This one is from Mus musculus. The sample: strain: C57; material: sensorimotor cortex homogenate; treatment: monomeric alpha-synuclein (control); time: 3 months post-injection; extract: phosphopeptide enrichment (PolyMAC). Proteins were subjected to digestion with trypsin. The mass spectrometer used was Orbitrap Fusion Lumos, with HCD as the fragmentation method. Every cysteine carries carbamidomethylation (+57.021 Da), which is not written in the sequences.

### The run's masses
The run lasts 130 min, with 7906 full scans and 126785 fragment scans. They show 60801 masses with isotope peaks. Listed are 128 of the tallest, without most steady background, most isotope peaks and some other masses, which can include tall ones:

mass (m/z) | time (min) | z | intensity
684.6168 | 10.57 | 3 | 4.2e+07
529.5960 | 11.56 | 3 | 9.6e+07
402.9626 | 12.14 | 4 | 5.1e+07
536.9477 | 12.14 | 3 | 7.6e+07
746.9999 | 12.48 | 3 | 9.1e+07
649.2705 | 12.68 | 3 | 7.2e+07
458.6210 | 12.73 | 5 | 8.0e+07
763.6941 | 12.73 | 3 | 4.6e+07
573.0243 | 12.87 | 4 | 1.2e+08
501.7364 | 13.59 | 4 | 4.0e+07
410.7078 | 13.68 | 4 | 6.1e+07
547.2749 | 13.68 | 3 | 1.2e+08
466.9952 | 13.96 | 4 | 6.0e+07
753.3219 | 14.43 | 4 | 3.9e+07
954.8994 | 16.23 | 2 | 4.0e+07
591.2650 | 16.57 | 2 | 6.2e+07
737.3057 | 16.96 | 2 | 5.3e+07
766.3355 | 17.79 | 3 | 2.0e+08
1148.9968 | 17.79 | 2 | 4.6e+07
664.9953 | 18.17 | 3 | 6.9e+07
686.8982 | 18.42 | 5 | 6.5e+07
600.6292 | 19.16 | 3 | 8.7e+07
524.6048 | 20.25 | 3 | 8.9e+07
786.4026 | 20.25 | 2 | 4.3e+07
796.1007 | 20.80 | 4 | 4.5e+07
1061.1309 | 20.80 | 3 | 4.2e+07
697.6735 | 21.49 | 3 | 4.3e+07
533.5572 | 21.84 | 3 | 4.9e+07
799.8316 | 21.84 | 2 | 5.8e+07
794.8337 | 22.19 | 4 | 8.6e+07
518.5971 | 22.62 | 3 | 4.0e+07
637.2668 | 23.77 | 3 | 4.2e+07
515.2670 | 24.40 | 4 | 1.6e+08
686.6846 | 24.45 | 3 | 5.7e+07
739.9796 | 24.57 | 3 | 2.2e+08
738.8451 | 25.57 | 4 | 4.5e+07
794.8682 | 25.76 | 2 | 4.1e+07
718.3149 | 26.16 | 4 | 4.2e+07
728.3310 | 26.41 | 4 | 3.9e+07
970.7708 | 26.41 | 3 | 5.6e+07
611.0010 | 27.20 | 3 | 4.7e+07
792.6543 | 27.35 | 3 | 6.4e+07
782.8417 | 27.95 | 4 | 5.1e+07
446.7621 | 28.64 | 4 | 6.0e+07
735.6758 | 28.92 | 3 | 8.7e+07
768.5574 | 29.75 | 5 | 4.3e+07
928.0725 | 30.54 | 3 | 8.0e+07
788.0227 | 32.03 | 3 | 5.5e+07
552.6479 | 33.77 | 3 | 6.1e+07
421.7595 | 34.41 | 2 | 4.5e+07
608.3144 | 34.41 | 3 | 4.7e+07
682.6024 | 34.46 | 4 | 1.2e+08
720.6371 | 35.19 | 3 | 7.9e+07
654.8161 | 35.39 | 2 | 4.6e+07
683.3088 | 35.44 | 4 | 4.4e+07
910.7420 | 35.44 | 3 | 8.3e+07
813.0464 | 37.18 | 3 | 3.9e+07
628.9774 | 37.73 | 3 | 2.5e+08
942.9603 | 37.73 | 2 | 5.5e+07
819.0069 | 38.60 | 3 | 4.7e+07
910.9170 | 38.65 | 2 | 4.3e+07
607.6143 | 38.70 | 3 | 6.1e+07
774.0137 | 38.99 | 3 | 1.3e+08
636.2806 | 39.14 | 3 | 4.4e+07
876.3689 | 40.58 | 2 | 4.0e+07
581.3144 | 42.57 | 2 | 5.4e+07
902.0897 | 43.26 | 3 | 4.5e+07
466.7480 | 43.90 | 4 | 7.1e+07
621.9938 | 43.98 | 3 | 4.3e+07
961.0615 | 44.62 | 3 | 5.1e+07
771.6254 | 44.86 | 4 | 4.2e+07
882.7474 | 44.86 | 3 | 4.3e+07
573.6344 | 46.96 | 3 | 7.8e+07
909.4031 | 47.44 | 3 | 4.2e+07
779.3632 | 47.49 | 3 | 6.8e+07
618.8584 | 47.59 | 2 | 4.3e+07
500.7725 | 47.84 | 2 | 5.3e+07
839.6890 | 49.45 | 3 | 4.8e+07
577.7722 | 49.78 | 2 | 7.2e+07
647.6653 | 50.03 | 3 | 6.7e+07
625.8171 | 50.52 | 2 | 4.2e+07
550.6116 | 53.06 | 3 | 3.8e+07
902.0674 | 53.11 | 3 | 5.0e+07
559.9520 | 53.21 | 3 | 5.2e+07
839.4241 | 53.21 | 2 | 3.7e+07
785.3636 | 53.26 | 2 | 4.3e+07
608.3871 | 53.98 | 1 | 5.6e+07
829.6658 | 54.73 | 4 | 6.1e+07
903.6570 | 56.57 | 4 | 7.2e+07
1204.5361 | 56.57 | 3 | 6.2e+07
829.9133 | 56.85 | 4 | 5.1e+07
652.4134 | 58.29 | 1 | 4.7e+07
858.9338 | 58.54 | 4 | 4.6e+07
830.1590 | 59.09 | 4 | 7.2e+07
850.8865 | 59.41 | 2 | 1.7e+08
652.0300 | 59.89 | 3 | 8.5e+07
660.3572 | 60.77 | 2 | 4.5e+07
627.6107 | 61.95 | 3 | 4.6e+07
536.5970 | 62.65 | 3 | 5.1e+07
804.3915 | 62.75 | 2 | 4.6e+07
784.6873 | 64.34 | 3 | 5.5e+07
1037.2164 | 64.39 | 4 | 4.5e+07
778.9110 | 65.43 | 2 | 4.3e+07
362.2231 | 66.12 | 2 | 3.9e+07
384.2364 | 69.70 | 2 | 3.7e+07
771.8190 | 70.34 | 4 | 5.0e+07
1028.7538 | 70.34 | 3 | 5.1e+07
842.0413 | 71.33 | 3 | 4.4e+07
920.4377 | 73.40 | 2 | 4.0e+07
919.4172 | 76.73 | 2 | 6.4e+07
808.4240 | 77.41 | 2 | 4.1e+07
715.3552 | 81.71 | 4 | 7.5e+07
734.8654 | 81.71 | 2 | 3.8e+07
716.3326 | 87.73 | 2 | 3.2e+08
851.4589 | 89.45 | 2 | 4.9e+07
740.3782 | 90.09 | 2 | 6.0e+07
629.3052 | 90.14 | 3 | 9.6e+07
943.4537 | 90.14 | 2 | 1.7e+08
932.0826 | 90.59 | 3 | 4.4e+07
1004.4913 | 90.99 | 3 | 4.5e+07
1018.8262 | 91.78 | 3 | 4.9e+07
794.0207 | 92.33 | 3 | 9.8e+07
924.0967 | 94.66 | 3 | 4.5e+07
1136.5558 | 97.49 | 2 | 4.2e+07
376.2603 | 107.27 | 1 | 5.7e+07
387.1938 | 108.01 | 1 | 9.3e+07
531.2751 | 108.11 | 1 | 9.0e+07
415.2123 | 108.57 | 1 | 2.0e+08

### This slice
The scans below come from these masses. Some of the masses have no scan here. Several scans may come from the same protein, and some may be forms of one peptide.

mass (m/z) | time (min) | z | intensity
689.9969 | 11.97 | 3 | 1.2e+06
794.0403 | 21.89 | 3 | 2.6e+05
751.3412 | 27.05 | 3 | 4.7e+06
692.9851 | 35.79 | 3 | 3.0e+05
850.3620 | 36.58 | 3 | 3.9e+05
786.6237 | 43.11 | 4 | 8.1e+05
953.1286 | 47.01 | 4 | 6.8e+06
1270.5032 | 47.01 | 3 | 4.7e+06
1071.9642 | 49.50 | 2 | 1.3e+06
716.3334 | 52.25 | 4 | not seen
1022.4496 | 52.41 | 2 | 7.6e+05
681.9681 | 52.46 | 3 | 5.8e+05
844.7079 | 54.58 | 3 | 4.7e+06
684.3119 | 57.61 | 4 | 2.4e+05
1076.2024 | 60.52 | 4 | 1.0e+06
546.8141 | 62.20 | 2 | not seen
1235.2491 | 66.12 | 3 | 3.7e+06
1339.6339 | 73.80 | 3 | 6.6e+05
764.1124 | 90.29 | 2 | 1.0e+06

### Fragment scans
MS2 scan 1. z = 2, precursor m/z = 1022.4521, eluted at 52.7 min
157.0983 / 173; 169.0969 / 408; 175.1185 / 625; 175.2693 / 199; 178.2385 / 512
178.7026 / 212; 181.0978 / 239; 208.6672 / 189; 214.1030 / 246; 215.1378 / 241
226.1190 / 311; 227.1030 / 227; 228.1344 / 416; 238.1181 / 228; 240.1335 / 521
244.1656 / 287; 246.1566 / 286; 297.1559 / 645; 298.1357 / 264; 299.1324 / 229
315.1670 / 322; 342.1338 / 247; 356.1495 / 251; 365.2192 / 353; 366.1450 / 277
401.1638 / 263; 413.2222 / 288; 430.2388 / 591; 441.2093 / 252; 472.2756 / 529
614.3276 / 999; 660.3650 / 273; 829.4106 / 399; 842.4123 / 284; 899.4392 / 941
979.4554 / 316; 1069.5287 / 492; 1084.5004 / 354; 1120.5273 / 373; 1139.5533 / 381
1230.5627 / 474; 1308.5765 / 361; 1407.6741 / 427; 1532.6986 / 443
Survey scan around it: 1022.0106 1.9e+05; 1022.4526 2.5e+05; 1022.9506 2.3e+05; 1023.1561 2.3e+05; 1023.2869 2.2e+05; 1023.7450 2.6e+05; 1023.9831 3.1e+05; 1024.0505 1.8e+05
Fragment ions:
- y1 +R, 175.1185
- y2 +A, 246.1566
- y4 +PS, 430.2388
- y6 +PS, 614.3276
- y8 +PM, 842.4123
- y9 +G, 899.4392
- b2 +IN, 228.1344
- b3 +S, 315.1670
- y12-H3PO4, 1230.5627
- y15-H3PO4, 1532.6986
- b3-H2O, 297.1559
- b3-NH3, 298.1357
Call: INSVSSQFS[Phospho]DGPMPSPSAR, probability 98%
From: Receptor-type tyrosine-protein phosphatase N2 (Ptprn2, P80560)

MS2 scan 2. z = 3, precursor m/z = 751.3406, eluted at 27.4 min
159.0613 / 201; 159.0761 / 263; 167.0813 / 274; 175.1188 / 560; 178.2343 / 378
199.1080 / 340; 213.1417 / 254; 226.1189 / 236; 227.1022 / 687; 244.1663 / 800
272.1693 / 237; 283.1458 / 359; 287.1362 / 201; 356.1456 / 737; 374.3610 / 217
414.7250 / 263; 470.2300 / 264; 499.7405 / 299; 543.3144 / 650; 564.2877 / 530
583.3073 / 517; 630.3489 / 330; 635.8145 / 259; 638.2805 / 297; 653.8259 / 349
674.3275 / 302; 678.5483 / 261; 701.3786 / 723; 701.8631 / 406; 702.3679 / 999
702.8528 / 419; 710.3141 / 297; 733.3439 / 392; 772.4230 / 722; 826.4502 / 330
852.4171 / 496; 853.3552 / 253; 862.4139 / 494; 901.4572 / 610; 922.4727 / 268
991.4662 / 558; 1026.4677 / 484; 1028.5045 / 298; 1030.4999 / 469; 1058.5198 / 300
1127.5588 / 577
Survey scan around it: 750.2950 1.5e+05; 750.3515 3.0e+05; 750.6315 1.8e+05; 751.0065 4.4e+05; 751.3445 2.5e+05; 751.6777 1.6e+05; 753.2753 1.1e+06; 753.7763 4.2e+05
Fragment ions:
- y2 +PK, 244.1663
- y5 +PTT, 543.3144
- y6 +S, 630.3489
- y7 +A, 701.3786
- y8 +A, 772.4230
- y9 +E, 901.4572
- y10 +E, 1030.4999
- y11 +P, 1127.5588
- y11^2, 564.2877
- b10-H3PO4, 1026.4677
- int. EPE, 356.1456
- int. PKEEV, 583.3073
Call: S[Phospho]SPKEEVASEPEEAASPTTPK as its M+1 isotope, probability 45%; alternatively SS[Phospho]PKEEVASEPEEAASPTTPK as its M+1 isotope, probability 35%; alternatively SSPKEEVAS[Phospho]EPEEAASPTTPK as its M+1 isotope, probability 5%
The site of the modification is ambiguous.
From: Nucleolar protein 56 (Nop56, Q9D6Z1)

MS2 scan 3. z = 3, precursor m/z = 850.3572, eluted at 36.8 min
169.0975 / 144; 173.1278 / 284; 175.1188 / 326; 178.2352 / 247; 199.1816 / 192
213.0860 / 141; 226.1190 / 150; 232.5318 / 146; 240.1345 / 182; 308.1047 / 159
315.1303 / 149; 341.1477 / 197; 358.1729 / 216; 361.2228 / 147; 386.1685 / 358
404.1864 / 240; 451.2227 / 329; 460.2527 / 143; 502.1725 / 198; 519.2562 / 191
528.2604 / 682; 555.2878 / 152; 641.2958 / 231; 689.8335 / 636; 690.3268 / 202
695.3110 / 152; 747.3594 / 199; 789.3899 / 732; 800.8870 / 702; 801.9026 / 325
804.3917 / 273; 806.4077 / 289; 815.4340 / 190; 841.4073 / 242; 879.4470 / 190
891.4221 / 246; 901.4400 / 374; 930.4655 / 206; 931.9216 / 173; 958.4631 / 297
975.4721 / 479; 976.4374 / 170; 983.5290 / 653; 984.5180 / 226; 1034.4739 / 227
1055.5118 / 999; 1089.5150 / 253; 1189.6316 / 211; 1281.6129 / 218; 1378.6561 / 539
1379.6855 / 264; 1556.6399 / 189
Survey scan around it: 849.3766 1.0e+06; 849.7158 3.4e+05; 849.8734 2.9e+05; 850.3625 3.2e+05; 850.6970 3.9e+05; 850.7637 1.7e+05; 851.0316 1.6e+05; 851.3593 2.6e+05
Fragment ions:
- y1 +R, 175.1188
- y3 +SV, 361.2228
- y7, 747.3594
- y8 +G, 804.3917
- y9 +P, 901.4400
- y9^2, 451.2227
- y10 +G, 958.4631
- y11 +P, 1055.5118
- y11^2, 528.2604
- y13 +PE, 1281.6129
- y13^2, 641.2958
- y14 +P, 1378.6561
- y14^2, 689.8335
- y11-H2O^2, 519.2562
- b4-H2O, 315.1303
- b5-H2O, 386.1685
- int. APA, 240.1345
- int. PGGE, 341.1477
Call: SSGTAPAPAS[Phospho]PS[Phospho]PPEPGPGGEAESVR, probability 35%; alternatively SS[Phospho]GTAPAPAS[Phospho]PSPPEPGPGGEAESVR, probability 15%; alternatively SSGT[Phospho]APAPAS[Phospho]PSPPEPGPGGEAESVR, probability 15%; alternatively S[Phospho]SGTAPAPAS[Phospho]PSPPEPGPGGEAESVR, probability 10%
The site of the modification is ambiguous.
From: Spastin (Spast, Q9QYY8), if the peptide is right

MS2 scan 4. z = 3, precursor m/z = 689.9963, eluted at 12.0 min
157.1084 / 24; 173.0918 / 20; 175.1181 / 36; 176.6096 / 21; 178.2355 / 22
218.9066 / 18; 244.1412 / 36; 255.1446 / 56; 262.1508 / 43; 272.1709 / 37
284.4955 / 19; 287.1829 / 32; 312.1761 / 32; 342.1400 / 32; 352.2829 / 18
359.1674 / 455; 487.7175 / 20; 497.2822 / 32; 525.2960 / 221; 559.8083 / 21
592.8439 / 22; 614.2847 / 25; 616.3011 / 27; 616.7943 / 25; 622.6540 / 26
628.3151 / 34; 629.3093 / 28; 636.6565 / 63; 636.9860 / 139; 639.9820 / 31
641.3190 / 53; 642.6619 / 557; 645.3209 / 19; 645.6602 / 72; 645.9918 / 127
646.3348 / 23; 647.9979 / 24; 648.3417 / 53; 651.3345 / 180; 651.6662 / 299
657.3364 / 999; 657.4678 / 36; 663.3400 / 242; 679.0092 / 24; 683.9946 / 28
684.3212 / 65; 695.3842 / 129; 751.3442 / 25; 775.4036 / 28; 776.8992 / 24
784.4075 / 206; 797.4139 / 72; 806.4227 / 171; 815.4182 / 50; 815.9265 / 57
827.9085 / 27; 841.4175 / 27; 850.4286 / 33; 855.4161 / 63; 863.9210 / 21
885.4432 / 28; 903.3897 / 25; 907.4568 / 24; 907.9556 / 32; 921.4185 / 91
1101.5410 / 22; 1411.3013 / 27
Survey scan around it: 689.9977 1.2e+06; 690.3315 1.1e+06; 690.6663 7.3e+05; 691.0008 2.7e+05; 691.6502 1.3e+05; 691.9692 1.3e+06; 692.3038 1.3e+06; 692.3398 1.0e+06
Fragment ions:
- y1 +R, 175.1181
- y2 +P, 272.1709
- y4 +PQ, 497.2822
- y6 +PT, 695.3842
- y9^2 +PTR, 525.2960
- y15^2, 855.4161
- b2 +RS, 244.1412
- b3 +N[Deamidated], 359.1674
- y1-H2O, 157.1084
- y2-NH3, 255.1446
- y10-H2O^2, 559.8083
- y15-H3PO4^2, 806.4227
- y17-H3PO4^2, 907.4568
- b3-NH3, 342.1400
- b9-H3PO4, 921.4185
- precursor-H3PO4^3, 657.3364
- precursor-H2O^3, 683.9946
- precursor-NH3^3, 684.3212
- y17-H3PO4^2 M+1, 907.9556
Call: RSN[Deamidated]GPT[Phospho]HTSPTRPTPQPR, probability 80%
From: Palmdelphin (Palmd, Q9JHU2), if the peptide is right

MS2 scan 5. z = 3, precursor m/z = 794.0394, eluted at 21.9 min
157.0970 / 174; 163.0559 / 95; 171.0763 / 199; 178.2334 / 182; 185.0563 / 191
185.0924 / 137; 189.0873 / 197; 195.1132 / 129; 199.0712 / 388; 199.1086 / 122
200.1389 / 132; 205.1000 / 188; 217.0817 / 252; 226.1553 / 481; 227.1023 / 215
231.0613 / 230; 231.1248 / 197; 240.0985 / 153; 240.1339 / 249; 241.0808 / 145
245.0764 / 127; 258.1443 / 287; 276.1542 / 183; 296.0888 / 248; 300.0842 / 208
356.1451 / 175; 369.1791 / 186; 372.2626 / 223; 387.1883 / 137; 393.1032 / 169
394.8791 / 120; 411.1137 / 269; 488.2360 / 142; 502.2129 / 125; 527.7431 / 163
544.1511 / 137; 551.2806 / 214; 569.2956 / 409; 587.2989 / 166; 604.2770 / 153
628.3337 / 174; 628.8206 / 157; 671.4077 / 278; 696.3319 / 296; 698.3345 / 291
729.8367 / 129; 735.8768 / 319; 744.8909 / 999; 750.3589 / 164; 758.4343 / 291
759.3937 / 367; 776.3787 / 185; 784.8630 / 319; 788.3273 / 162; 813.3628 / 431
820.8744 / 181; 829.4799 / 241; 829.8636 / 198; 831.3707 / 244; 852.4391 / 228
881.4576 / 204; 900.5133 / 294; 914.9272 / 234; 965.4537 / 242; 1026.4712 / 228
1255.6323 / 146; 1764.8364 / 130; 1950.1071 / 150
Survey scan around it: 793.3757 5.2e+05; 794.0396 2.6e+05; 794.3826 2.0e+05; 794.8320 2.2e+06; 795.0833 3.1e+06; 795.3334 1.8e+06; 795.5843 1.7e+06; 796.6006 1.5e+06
Fragment ions:
- y3 +PKK, 372.2626
- y6 +PTT, 671.4077
- y7 +S, 758.4343
- y8 +A, 829.4799
- y9 +A, 900.5133
- y12 +PEE, 1255.6323
- y12^2, 628.3337
- b10-H3PO4, 1026.4712
Call: S[Phospho]SPKEEVASEPEEAASPTTPKK as its M+1 isotope, probability 45%; alternatively SS[Phospho]PKEEVASEPEEAASPTTPKK as its M+1 isotope, probability 30%; alternatively SSPKEEVAS[Phospho]EPEEAASPTTPKK as its M+1 isotope, probability 10%
The site of the modification is ambiguous.
From: Nucleolar protein 56 (Nop56, Q9D6Z1)

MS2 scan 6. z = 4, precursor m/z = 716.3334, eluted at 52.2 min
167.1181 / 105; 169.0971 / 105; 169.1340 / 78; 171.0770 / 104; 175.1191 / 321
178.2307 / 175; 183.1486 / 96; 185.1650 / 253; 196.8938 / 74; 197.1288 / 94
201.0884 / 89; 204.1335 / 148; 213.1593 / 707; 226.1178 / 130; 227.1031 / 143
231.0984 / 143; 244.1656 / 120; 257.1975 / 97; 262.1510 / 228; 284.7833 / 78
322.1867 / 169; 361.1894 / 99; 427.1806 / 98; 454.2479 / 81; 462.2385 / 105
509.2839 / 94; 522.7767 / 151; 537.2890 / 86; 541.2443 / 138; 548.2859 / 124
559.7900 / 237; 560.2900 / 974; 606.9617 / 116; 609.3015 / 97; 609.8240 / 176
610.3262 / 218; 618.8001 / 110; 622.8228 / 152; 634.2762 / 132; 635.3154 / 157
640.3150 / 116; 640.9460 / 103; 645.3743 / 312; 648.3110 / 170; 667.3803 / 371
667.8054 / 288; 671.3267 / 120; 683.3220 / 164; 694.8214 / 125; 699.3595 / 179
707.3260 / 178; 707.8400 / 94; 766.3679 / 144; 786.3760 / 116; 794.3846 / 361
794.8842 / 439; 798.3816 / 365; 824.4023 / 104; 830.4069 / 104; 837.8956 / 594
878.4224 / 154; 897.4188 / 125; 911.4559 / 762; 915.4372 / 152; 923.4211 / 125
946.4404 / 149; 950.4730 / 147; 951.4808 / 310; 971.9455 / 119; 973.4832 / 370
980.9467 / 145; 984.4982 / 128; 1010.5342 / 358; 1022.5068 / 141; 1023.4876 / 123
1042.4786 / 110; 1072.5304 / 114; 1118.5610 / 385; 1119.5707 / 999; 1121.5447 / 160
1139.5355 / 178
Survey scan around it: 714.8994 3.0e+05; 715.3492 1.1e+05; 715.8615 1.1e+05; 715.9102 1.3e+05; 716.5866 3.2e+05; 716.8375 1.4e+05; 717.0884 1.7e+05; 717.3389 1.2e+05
Fragment ions:
- y1 +R, 175.1191
- y2 +F, 322.1867
- y3^2 +E, 226.1178
- y4 +P, 548.2859
- y5 +S, 635.3154
- y6 +Y, 798.3816
- y7 +L, 911.4559
- y8 +V, 1010.5342
- y10^2 +PH, 622.8228
- y14^2, 794.3846
- y15^2 +S, 837.8956
- b2 +KK, 257.1975
- y11-NH3^2, 671.3267
- y17-NH3^2, 946.4404
- y14^2 M+1, 794.8842
Call: KKNVTESS[Phospho]SFSGGDNPHVLYSPEFR, probability 30%; alternatively KKNVTES[Phospho]SSFSGGDNPHVLYSPEFR, probability 30%; alternatively KKNVT[Phospho]ESSSFSGGDNPHVLYSPEFR, probability 20%; alternatively KKNVTESSS[Phospho]FSGGDNPHVLYSPEFR, probability 20%
The site of the modification is ambiguous.
From: Myelin-associated glycoprotein (Mag, P20917)

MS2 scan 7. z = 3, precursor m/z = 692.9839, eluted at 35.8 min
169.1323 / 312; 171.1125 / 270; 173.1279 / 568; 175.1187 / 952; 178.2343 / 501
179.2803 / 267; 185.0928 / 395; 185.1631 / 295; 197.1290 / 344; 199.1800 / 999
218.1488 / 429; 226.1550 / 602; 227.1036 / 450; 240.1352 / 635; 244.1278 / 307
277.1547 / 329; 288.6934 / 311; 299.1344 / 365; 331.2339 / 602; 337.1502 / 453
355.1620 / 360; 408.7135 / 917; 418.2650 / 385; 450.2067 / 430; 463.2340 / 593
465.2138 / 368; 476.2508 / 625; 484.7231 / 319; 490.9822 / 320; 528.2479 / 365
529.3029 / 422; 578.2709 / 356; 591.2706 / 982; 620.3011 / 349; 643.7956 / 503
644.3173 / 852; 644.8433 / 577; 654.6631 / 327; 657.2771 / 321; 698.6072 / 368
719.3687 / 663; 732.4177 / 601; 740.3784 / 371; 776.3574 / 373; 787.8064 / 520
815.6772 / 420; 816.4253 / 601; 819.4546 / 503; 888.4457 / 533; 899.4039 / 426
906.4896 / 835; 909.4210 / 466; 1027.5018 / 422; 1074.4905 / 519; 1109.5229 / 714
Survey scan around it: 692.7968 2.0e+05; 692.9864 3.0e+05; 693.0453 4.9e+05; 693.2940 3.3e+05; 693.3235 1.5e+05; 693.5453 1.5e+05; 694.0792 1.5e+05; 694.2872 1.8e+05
Fragment ions:
- y2 +AK, 218.1488
- y3 +L, 331.2339
- y4 +S, 418.2650
- y7 +SNL, 732.4177
- y8 +S, 819.4546
- y9 +S, 906.4896
- b5, 529.3029
- b6 +D, 644.3173
- b9-H3PO4, 899.4039
- b9-H3PO4^2, 450.2067
Call: KSAELDAS[Phospho]DSSSSSNLSLAK, probability 70%; alternatively KSAELDASDS[Phospho]SSSSNLSLAK, probability 10%; alternatively KSAELDASDSS[Phospho]SSSNLSLAK, probability 5%
The site of the modification is ambiguous.
From: MAP/microtubule affinity-regulating kinase 3 (Mark3, Q03141)

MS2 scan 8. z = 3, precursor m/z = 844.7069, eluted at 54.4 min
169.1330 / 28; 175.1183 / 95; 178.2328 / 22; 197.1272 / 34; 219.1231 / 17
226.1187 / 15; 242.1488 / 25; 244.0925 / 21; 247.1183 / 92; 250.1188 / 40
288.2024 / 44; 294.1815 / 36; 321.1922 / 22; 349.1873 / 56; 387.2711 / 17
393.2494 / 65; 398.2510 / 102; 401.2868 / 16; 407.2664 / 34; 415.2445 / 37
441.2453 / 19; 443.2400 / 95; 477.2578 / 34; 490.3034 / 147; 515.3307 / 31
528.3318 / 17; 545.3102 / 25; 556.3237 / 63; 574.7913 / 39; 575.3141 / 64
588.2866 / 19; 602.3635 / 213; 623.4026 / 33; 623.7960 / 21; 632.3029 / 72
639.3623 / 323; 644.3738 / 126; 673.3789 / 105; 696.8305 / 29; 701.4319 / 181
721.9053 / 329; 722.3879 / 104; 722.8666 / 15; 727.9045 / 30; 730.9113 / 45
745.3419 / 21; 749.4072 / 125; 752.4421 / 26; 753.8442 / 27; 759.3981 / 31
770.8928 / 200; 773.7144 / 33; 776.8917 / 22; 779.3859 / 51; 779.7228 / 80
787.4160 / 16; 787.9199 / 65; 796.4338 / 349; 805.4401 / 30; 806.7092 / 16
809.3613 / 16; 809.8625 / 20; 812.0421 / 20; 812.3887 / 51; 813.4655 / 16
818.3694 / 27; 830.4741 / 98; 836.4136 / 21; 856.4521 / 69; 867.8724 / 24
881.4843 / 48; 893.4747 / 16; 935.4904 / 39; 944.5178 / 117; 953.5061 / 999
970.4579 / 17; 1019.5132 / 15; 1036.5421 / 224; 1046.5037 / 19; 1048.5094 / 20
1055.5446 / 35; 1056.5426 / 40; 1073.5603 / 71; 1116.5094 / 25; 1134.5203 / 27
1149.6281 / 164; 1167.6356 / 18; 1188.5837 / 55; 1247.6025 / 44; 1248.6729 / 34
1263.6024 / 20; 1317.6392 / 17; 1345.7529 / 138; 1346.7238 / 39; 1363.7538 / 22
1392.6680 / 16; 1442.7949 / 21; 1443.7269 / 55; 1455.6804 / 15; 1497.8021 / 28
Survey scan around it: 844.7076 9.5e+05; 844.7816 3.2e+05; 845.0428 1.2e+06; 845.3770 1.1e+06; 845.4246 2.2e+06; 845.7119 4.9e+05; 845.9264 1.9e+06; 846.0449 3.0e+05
Fragment ions:
- y1 +R, 175.1183
- y2 +L, 288.2024
- y3 +I, 401.2868
- y4 +N, 515.3307
- y5 +S, 602.3635
- y6 +V, 701.4319
- y7 +E, 830.4741
- y8 +N, 944.5178
- y9 +E, 1073.5603
- y10 +D, 1188.5837
- y11 +E, 1317.6392
- b2 +LQ, 242.1488
- b3 +R, 398.2510
- b5 +PK, 623.4026
- b6 +E, 752.4421
- b7 +E, 881.4843
- b7^2, 441.2453
- y9-H2O, 1055.5446
- y9-NH3, 1056.5426
- precursor-H3PO4^3, 812.0421
Call: LQRPKEES[Phospho]S[Phospho]EDENEVSNILR, probability 99%
From: OTU domain-containing protein 4 (Otud4, B2RRE7)

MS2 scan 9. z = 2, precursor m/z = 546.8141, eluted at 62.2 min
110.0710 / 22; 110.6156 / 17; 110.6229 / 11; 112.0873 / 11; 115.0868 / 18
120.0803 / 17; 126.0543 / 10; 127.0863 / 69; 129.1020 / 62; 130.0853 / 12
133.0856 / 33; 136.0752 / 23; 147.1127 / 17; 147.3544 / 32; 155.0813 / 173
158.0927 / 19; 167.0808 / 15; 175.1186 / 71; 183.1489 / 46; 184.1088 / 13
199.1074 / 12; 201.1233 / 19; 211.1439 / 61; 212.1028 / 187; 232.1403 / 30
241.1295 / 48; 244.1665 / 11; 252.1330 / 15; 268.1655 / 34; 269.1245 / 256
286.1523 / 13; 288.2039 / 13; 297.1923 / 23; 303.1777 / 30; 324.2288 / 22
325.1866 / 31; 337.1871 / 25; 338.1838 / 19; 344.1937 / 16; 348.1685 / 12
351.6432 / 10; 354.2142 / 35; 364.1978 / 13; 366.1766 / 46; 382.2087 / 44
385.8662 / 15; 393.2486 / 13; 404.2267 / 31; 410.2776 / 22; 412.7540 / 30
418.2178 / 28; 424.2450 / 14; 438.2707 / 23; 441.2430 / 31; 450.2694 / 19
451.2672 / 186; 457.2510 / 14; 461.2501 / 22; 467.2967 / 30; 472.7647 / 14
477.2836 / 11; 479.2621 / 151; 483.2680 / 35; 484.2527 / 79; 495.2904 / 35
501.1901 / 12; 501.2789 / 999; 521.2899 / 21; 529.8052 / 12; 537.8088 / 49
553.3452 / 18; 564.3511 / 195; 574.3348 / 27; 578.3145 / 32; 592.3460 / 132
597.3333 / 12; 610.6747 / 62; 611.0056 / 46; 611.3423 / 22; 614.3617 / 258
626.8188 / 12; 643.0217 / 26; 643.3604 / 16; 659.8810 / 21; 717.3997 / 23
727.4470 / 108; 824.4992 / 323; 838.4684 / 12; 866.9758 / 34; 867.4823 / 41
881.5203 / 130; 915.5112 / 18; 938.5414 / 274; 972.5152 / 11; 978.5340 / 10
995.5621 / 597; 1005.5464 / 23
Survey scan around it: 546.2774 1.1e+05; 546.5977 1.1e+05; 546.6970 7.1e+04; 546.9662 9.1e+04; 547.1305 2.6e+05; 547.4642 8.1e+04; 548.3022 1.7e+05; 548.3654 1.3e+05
Fragment ions:
- y1 +R, 175.1186
- y2 +G, 232.1403
- y3 +A, 303.1777
- y4 +T, 404.2267
- y5 +P, 501.2789
- y6 +L, 614.3617
- y7 +L, 727.4470
- y8 +P, 824.4992
- y8^2, 412.7540
- y9 +G, 881.5203
- y10 +G, 938.5414
- y11 +G, 995.5621
- b2 +PG, 155.0813
- b3 +G, 212.1028
- b4 +G, 269.1245
- b5 +P, 366.1766
- b6 +L, 479.2621
- b7 +L, 592.3460
- y1-NH3, 158.0927
- y3-NH3, 286.1523
- y5-H2O, 483.2680
- y5-NH3, 484.2527
- y6-NH3, 597.3333
- y11-NH3, 978.5340
- b5-H2O, 348.1685
- b6-H2O, 461.2501
- b7-H2O, 574.3348
- a2, 127.0863
- a3, 184.1088
- a4, 241.1295
- a5, 338.1838
- a6, 451.2672
- a7, 564.3511
- precursor-H2O^2, 537.8088
- int. PL-CO, 183.1489
- int. PT, 199.1074
- int. PL, 211.1439
- int. GPL, 268.1655
- int. PLL, 324.2288
- int. GGPL, 325.1866
- immonium R-NH3, 112.0873
Call: PGGGPLLPTAGR, probability 99%
From: Neuroligin-2 (Nlgn2, Q69ZK9)

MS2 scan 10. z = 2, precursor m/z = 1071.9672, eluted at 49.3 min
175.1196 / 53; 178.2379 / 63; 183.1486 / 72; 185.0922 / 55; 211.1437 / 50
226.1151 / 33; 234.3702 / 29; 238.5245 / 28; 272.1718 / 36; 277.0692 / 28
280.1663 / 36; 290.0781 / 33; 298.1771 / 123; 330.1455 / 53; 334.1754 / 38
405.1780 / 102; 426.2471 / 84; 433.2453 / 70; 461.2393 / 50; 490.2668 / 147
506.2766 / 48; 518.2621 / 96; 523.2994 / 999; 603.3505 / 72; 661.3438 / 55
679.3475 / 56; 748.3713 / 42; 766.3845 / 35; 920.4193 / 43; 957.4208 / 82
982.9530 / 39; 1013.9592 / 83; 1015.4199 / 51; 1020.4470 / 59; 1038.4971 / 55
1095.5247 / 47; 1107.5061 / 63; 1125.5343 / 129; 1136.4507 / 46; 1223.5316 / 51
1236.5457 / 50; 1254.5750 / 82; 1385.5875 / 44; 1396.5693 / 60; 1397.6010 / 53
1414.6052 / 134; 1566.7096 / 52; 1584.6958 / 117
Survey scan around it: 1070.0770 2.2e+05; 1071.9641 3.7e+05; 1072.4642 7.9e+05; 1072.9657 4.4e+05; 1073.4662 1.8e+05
Fragment ions:
- y1 +R, 175.1196
- y2 +P, 272.1718
- y4 +PG, 426.2471
- y5 +P, 523.2994
- y19^2, 1015.4199
- b2 +LP, 211.1437
- b3 +S, 298.1771
- b4 +Y, 461.2393
- b5 +G, 518.2621
- b8 +LCE, 920.4193
- y5-NH3, 506.2766
- y7-H3PO4, 679.3475
- y8-H3PO4, 766.3845
- y11-H3PO4, 1038.4971
- y12-H3PO4, 1125.5343
- y13-H3PO4, 1254.5750
- y14-H3PO4, 1414.6052
- y16-H3PO4, 1584.6958
- b3-H2O, 280.1663
- a2, 183.1486
- a4, 433.2453
- a5, 490.2668
- int. PS, 185.0922
- int. CE, 290.0781
- int. YGL, 334.1754
- int. PSYG, 405.1780
Call: LPSYGLCESGNTSSS[Phospho]PPGPR, probability 80%; alternatively LPSYGLCESGNTSS[Phospho]SPPGPR, probability 10%; alternatively LPSYGLCESGNTS[Phospho]SSPPGPR, probability 5%
The site of the modification is ambiguous.
From: Calcium-binding and coiled-coil domain-containing protein 1 (Calcoco1, Q8CGU1)

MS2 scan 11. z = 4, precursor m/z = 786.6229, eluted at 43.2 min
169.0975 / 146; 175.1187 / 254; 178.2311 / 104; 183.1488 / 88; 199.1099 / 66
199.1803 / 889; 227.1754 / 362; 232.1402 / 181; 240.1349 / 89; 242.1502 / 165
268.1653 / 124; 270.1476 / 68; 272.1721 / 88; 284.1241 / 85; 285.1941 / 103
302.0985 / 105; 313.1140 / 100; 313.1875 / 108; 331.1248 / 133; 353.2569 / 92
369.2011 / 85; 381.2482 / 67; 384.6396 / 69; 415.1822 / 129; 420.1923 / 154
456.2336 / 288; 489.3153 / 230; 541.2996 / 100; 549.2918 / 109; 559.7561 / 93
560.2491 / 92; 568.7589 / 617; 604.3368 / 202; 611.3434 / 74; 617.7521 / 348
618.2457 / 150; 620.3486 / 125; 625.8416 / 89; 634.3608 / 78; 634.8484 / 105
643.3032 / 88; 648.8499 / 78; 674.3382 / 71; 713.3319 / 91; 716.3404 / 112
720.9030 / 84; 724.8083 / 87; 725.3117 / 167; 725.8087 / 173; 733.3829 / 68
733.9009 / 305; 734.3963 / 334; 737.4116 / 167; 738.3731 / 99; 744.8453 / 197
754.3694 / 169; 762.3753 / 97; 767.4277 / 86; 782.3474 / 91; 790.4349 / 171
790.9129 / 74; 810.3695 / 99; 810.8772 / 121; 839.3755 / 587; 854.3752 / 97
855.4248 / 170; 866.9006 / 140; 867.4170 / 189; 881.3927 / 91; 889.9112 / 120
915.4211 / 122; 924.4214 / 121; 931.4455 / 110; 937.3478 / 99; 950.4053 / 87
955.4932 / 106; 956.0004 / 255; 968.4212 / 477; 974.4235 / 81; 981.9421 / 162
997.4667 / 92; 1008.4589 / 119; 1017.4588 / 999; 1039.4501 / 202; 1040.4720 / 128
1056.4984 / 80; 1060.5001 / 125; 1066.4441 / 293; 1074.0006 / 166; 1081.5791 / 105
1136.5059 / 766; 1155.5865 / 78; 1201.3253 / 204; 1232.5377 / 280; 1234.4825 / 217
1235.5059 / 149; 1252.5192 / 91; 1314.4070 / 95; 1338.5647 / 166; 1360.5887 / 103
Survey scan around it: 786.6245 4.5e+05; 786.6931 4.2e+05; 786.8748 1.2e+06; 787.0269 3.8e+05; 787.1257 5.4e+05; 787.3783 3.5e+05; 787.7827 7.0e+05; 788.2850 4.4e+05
Fragment ions:
- y1 +R, 175.1187
- y2 +G, 232.1402
- y3 +H, 369.2011
- y4 +S, 456.2336
- y6 +QE, 713.3319
- y8 +GS[Phospho], 937.3478
- y11 +PAE, 1234.4825
- y11^2, 617.7521
- b3 +LGP, 268.1653
- b4 +L, 381.2482
- b7 +KEE, 767.4277
- b10 +KAD, 1081.5791
- b10^2, 541.2996
- b15^2, 733.9009
- b16^2 +I, 790.4349
- b19^2 +QSD, 955.4932
- y7-H3PO4, 782.3474
- y8-H3PO4, 839.3755
- y8-H3PO4^2, 420.1923
- y9-H3PO4, 968.4212
- y10-H3PO4, 1039.4501
- y11-H3PO4, 1136.5059
- y11-H3PO4^2, 568.7589
- y13-H3PO4, 1338.5647
- y17-H3PO4^2, 854.3752
- y18-H3PO4^2, 889.9112
- y21-H3PO4^2, 1040.4720
- b12-NH3^2, 625.8416
- a4, 353.2569
- int. GAI, 242.1502
- int. DPA, 284.1241
- int. QSD-H2O, 313.1140
- int. AIQ, 313.1875
- int. QSD, 331.1248
- b15^2 M+1, 734.3963
Call: LGPLKEEKADSVAGAIQSDPAEGS[Phospho]QESHGR, probability 98%
From: Receptor-type tyrosine-protein phosphatase N2 (Ptprn2, P80560)

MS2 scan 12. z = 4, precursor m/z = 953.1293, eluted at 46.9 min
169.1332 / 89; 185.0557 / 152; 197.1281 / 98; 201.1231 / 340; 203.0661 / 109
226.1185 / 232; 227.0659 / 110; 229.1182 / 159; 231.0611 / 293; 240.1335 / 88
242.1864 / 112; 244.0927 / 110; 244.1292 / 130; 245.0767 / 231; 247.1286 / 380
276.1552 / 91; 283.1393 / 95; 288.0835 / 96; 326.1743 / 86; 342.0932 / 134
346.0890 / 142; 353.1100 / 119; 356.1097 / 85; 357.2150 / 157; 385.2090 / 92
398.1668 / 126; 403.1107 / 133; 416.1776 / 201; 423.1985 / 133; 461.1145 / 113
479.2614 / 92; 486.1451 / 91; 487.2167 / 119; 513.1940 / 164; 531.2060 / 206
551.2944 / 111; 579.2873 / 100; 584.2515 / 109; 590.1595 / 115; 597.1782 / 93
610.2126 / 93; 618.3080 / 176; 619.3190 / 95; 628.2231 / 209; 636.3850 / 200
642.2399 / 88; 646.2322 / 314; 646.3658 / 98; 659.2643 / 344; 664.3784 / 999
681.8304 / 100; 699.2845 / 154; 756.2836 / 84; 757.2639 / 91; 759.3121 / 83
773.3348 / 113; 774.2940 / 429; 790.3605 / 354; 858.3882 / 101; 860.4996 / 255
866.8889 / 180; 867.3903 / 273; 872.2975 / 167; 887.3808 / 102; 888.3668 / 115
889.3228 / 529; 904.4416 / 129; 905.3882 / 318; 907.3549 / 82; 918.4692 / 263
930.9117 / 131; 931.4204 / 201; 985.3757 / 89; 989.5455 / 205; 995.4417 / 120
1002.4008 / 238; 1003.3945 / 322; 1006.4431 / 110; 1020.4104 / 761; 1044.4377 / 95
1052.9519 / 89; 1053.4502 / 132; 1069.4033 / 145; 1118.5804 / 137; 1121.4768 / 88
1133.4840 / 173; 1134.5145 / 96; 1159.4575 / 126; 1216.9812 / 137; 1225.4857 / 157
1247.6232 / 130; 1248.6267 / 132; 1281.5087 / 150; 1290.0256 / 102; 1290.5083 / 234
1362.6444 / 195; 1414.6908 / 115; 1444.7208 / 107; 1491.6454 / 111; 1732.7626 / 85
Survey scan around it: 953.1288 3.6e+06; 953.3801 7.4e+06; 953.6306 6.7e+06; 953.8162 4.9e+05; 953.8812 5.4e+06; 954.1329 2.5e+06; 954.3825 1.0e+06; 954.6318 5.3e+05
Fragment ions:
- y2 +DI, 247.1286
- y5 +KDQ, 618.3080
- y7 +GD, 790.3605
- y8 +D, 905.3882
- y9 +D, 1020.4104
- y10 +I, 1133.4840
- b2 +LK, 242.1864
- b3 +D, 357.2150
- b6 +LGH, 664.3784
- b8 +PV, 860.4996
- b9 +E, 989.5455
- b10 +E, 1118.5804
- b11 +E, 1247.6232
- b12 +D, 1362.6444
- b12^2, 681.8304
- b18^2, 1044.4377
- b20^2 +DD, 1159.4575
- b21^2 +D, 1216.9812
- y2-H2O, 229.1182
- y7-NH3, 773.3348
- y8-H2O, 887.3808
- y8-NH3, 888.3668
- y9-H2O, 1002.4008
- y9-NH3, 1003.3945
- b6-H2O, 646.3658
- b16-H3PO4, 1732.7626
- b16-H3PO4^2, 866.8889
- b16-NH3^2, 907.3549
- b17-H3PO4^2, 930.9117
- b18-H3PO4^2, 995.4417
- b19-H3PO4^2, 1052.9519
- b22-H3PO4^2, 1225.4857
- b23-H3PO4^2, 1290.0256
- a6, 636.3850
- int. PV-CO, 169.1332
- int. PV, 197.1281
- int. DD-CO, 203.0661
- int. ED-H2O, 227.0659
- int. DD, 231.0611
- int. DQ, 244.0927
- int. KD, 244.1292
- int. ED, 245.0767
- int. DDG, 288.0835
- int. DDD, 346.0890
- int. DDGD, 403.1107
- int. DGDK, 416.1776
- int. DLGH, 423.1985
- int. DDDD, 461.1145
- int. DKDQ, 487.2167
- int. PVEEED, 699.2845
- b16-H3PO4^2 M+1, 867.3903
- b17-H3PO4^2 M+1, 931.4204
- b19-H3PO4^2 M+1, 1053.4502
- b11 M+1, 1248.6267
Call: LKDLGHPVEEEDES[Phospho]GDQEDDDDEIDDGDKDQDI, probability 99%
From: General vesicular transport factor p115 (Uso1, Q9Z1Z0)

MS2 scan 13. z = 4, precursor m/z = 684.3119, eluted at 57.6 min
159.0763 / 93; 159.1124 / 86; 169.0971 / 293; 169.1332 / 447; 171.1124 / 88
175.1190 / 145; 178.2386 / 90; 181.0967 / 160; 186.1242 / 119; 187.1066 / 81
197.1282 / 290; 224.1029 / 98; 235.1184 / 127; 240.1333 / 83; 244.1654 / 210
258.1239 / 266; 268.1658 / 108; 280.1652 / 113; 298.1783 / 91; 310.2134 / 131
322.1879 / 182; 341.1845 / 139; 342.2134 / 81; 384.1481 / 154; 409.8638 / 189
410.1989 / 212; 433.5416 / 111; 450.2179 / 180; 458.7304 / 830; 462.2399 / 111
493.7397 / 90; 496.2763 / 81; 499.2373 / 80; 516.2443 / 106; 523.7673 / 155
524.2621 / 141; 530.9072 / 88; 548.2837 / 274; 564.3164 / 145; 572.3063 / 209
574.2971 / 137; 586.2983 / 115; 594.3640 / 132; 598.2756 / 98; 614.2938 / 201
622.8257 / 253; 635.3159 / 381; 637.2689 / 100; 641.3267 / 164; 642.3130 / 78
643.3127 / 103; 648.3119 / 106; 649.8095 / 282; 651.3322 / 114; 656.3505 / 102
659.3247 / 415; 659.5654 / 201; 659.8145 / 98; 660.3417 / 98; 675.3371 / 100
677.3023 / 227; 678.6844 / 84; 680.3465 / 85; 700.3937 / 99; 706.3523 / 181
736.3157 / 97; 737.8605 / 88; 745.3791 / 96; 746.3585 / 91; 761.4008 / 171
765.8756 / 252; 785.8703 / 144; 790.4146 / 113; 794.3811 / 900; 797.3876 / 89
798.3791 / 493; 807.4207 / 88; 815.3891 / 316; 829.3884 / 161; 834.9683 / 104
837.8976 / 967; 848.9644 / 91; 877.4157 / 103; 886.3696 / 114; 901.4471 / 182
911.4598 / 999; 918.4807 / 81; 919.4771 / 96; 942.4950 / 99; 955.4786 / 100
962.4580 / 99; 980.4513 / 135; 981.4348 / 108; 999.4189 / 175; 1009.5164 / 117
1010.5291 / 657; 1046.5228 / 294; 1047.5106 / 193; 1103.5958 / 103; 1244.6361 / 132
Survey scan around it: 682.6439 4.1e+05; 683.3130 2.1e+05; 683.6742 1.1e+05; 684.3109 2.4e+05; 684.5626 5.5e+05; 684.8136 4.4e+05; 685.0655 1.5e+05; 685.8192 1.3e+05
Fragment ions:
- y1 +R, 175.1190
- y2 +F, 322.1879
- y4 +PE, 548.2837
- y5 +S, 635.3159
- y6 +Y, 798.3791
- y7 +L, 911.4598
- y8 +V, 1010.5291
- y9^2 +H, 574.2971
- y10 +P, 1244.6361
- y10^2, 622.8257
- y13^2 +GDN, 765.8756
- y14^2 +G, 794.3811
- y15^2 +S, 837.8976
- b3 +KNV, 342.2134
- b5 +TE, 572.3063
- y14-NH3^2, 785.8703
- y15-NH3^2, 829.3884
- b6-H2O, 641.3267
- b6-NH3, 642.3130
- b8-H3PO4, 815.3891
- b9-H3PO4, 962.4580
- precursor-H3PO4^4, 659.8145
- int. PH, 235.1184
Call: KNVTESSS[Phospho]FSGGDNPHVLYSPEFR, probability 60%; alternatively KNVTESS[Phospho]SFSGGDNPHVLYSPEFR, probability 25%; alternatively KNVTES[Phospho]SSFSGGDNPHVLYSPEFR, probability 10%
The site of the modification is ambiguous.
From: Myelin-associated glycoprotein (Mag, P20917)

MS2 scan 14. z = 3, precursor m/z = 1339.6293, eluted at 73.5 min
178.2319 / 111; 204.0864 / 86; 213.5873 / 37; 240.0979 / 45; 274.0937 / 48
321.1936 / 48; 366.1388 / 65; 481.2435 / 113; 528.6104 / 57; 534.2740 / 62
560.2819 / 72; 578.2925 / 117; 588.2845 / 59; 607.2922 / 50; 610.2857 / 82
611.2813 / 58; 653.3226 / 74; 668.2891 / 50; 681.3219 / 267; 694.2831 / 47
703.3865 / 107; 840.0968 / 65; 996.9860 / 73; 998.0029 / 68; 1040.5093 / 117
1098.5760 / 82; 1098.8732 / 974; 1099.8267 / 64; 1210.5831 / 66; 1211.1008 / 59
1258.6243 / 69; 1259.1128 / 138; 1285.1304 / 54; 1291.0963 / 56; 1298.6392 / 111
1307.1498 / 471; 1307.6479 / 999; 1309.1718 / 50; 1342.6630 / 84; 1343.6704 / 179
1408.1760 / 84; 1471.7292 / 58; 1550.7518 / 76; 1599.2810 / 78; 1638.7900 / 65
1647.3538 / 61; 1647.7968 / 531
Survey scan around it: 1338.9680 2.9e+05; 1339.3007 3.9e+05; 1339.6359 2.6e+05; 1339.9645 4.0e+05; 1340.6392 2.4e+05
Fragment ions:
- y6, 703.3865
- y19^2, 996.9860
- y20^2 +S, 1040.5093
- y24^2, 1258.6243
- y25^2 +P, 1307.1498
- y26^2 +A, 1342.6630
- y25-NH3^2, 1298.6392
- y32-NH3^2, 1638.7900
- b2-H2O, 240.0979
- y25^2 M+1, 1307.6479
Call: EQTS[Phospho]PVPPSAQEAPPPLESPRPPGPPATSGCDLAGTWR as its M+2 isotope, probability 40%; alternatively EQTSPVPPS[Phospho]AQEAPPPLESPRPPGPPATSGCDLAGTWR as its M+2 isotope, probability 10%; alternatively EQT[Phospho]SPVPPSAQEAPPPLESPRPPGPPATSGCDLAGTWR as its M+2 isotope, probability 5%; alternatively EQTSPVPPS[Phospho]AQ[Deamidated]EAPPPLESPRPPGPPATSGCDLAGTWR as its M+1 isotope, probability 5%
From: Serine/threonine-protein kinase DCLK2 (Dclk2, Q6PGN3), if the peptide is right

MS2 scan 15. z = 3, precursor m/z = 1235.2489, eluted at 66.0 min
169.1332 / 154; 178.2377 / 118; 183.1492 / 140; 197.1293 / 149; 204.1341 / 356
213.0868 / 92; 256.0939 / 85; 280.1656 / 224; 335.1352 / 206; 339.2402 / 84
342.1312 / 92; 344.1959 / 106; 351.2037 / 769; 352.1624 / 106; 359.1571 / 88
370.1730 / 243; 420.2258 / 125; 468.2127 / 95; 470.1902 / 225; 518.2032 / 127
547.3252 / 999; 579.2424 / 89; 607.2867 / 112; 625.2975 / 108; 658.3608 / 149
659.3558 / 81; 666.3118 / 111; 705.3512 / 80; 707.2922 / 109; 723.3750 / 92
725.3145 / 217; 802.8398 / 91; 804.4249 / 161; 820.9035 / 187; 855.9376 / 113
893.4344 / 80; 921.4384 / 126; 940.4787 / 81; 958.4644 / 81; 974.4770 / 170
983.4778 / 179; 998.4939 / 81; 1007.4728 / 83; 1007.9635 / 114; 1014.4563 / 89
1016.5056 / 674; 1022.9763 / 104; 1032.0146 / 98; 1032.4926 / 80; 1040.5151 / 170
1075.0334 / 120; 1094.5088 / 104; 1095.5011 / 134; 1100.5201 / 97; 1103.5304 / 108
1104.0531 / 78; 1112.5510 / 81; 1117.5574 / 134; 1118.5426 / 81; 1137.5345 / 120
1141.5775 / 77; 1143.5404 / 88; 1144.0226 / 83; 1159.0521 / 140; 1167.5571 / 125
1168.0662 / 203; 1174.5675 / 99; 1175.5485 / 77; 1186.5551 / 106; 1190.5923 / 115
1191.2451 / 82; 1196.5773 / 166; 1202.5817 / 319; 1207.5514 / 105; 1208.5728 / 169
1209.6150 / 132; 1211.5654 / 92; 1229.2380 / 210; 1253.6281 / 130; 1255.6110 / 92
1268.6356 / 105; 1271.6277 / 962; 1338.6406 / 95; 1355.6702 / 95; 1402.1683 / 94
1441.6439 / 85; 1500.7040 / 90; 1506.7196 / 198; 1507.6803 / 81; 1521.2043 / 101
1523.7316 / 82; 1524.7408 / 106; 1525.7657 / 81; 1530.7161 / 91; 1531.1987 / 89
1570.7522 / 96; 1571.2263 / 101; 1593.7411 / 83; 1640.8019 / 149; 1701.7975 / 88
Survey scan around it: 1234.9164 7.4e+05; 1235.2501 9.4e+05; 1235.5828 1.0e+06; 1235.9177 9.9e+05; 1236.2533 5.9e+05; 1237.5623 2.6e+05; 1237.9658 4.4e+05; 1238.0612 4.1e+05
Fragment ions:
- y2 +GK, 204.1341
- y3 +F, 351.2037
- y5 +PV, 547.3252
- y7 +EQ, 804.4249
- y9 +PD, 1016.5056
- y10 +T, 1117.5574
- y11 +G, 1174.5675
- y12 +P, 1271.6277
- y16, 1640.8019
- y16^2, 820.9035
- b11, 1141.5775
- y6-NH3, 658.3608
- y9-H2O, 998.4939
- y10-NH3, 1100.5201
- y12-H2O, 1253.6281
- b3-H2O, 256.0939
- b7-H2O, 723.3750
- b13-NH3^2, 705.3512
- b14-H2O, 1523.7316
- b14-NH3, 1524.7408
- b19-H2O^2, 1022.9763
- b22-H3PO4^2, 1103.5304
- b22-NH3^2, 1144.0226
- b23-H3PO4^2, 1167.5571
- b23-H2O^2, 1207.5514
- b28-NH3^2, 1441.6439
- precursor-NH3^3, 1229.2380
- int. PV-CO, 169.1332
- int. PV, 197.1293
- int. PD, 213.0868
- int. PLK, 339.2402
- int. PDE, 342.1312
- int. PVF, 344.1959
- int. PGSQ, 370.1730
- int. PGTPD, 468.2127
- int. PDEQ, 470.1902
- int. PDEQPV, 666.3118
- b23-H3PO4^2 M+1, 1168.0662
Call: EGSPLKEESLAREDS[Phospho]PLGSPGSQPGTPDEQPVFGK as its M+1 isotope, probability 45%; alternatively EGSPLKEESLAREDSPLGS[Phospho]PGSQPGTPDEQPVFGK as its M+1 isotope, probability 20%; alternatively EGS[Phospho]PLKEESLAREDSPLGSPGSQPGTPDEQPVFGK as its M+1 isotope, probability 15%
The site of the modification is ambiguous.
From: Ermin (Ermn, Q5EBJ4)

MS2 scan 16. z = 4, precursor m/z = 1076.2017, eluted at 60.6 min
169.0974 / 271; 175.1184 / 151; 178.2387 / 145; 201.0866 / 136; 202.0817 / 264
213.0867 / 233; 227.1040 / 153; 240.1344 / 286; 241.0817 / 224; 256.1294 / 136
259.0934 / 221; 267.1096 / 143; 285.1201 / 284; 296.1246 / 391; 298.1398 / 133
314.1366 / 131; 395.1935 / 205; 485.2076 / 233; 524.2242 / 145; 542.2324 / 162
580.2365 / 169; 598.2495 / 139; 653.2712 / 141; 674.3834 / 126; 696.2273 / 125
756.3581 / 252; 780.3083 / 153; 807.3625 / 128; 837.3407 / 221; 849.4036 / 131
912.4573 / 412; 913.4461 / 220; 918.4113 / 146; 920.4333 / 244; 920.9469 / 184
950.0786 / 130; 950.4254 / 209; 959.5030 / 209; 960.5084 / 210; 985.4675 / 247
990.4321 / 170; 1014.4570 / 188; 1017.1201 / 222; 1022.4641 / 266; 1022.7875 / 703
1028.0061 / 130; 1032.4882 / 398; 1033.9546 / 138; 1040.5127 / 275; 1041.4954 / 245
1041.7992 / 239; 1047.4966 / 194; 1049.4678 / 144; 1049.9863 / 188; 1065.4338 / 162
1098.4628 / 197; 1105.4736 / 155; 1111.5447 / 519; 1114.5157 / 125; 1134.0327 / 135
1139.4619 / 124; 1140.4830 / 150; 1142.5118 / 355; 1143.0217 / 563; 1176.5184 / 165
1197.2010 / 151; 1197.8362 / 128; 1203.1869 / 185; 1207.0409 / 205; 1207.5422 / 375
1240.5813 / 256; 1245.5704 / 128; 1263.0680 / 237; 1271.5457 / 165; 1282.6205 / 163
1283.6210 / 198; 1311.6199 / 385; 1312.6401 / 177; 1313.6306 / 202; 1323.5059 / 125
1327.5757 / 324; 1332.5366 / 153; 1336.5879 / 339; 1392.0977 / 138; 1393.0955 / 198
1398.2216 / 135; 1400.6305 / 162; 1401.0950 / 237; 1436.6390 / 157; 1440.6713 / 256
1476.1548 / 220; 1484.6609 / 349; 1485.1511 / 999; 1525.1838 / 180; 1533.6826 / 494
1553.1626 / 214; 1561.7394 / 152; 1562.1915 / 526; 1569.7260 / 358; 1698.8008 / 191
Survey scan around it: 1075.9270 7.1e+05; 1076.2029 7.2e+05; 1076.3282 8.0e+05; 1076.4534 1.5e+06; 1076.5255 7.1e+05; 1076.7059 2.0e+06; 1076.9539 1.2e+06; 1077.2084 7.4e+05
Fragment ions:
- y6, 756.3581
- y8 +GV, 912.4573
- y9 +Q, 1040.5127
- y10 +A, 1111.5447
- y11 +E, 1240.5813
- y12 +A, 1311.6199
- y13 +E, 1440.6713
- y14 +E, 1569.7260
- y15^2 +K, 849.4036
- y17^2 +AA, 920.4333
- y19^2 +EE, 1049.4678
- y21^2 +GE, 1142.5118
- y22^2 +E, 1207.0409
- y23^2 +E, 1271.5457
- y25^2 +EE, 1400.6305
- y27^2 +PA, 1484.6609
- y28^3 +P, 1022.4641
- b2 +NS, 202.0817
- b6, 696.2273
- y23-NH3^2, 1263.0680
- y24-NH3^2, 1327.5757
- y25-NH3^2, 1392.0977
- y27-NH3^2, 1476.1548
- y29-NH3^2, 1553.1626
- b3-H3PO4, 285.1201
- b6-H3PO4, 598.2495
- b12-H3PO4, 1139.4619
- int. PSE-H2O, 296.1246
- int. PAE, 298.1398
- int. PSE, 314.1366
- int. PPAE, 395.1935
- int. PPAEEE, 653.2712
- y21^2 M+1, 1143.0217
- y22^2 M+1, 1207.5422
- y27^2 M+1, 1485.1511
Call: NST[Phospho]PSEPDSGQGPPAEEEEGEEEAAKEEAEAQGVRDHESL, probability 85%; alternatively NSTPS[Phospho]EPDSGQGPPAEEEEGEEEAAKEEAEAQGVRDHESL, probability 10%
The site of the modification is ambiguous.
From: Hepatoma-derived growth factor (Hdgf, P51859)

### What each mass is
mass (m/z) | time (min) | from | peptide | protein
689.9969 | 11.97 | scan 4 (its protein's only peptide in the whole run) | RSN[Deamidated]GPT[Phospho]HTSPTRPTPQPR (uncertain) | Palmd, if the peptide is right (rests on one peptide)
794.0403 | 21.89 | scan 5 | S[Phospho]SPKEEVASEPEEAASPTTPKK as its M+1 isotope (site uncertain) | Nop56
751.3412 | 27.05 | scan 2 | S[Phospho]SPKEEVASEPEEAASPTTPK as its M+1 isotope (site uncertain) | Nop56
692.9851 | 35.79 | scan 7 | KSAELDAS[Phospho]DSSSSSNLSLAK (site uncertain) | Mark3
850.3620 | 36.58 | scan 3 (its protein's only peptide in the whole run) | SSGTAPAPAS[Phospho]PS[Phospho]PPEPGPGGEAESVR (only a guess) | Spast, if the peptide is right (rests on one peptide)
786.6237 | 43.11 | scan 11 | LGPLKEEKADSVAGAIQSDPAEGS[Phospho]QESHGR | Ptprn2
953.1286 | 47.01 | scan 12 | LKDLGHPVEEEDES[Phospho]GDQEDDDDEIDDGDKDQDI | Uso1
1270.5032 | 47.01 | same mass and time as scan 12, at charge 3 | LKDLGHPVEEEDES[Phospho]GDQEDDDDEIDDGDKDQDI | Uso1
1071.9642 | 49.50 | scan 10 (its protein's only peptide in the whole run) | LPSYGLCESGNTSSS[Phospho]PPGPR (site uncertain) | Calcoco1 (rests on one peptide)
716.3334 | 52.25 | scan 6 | KKNVTESS[Phospho]SFSGGDNPHVLYSPEFR (site uncertain) | Mag
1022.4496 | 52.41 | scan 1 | INSVSSQFS[Phospho]DGPMPSPSAR | Ptprn2
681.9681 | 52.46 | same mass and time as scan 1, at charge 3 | INSVSSQFS[Phospho]DGPMPSPSAR | Ptprn2
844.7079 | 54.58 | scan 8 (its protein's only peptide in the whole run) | LQRPKEES[Phospho]S[Phospho]EDENEVSNILR | Otud4 (rests on one peptide)
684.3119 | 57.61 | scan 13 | KNVTESSS[Phospho]FSGGDNPHVLYSPEFR (site uncertain) | Mag
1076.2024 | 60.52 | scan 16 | NST[Phospho]PSEPDSGQGPPAEEEEGEEEAAKEEAEAQGVRDHESL (site uncertain) | Hdgf
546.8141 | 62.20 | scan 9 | PGGGPLLPTAGR | Nlgn2
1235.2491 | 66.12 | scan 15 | EGSPLKEESLAREDS[Phospho]PLGSPGSQPGTPDEQPVFGK as its M+1 isotope (site uncertain) | Ermn
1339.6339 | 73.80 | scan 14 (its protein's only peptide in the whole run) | EQTS[Phospho]PVPPSAQEAPPPLESPRPPGPPATSGCDLAGTWR as its M+2 isotope (only a guess) | Dclk2, if the peptide is right (rests on one peptide)
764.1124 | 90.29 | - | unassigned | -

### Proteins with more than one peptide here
- Scans 1 and 11: 2 peptides of Receptor-type tyrosine-protein phosphatase N2 (Ptprn2, P80560). These scans cover residues 316-345 and 676-694 of its 1001 residues.
- Scans 2 and 5: 2 peptides of Nucleolar protein 56 (Nop56, Q9D6Z1). These scans cover residues 528-549 of its 580 residues.
- Scans 6 and 13: 2 peptides of Myelin-associated glycoprotein (Mag, P20917). These scans cover residues 539-563 of its 627 residues.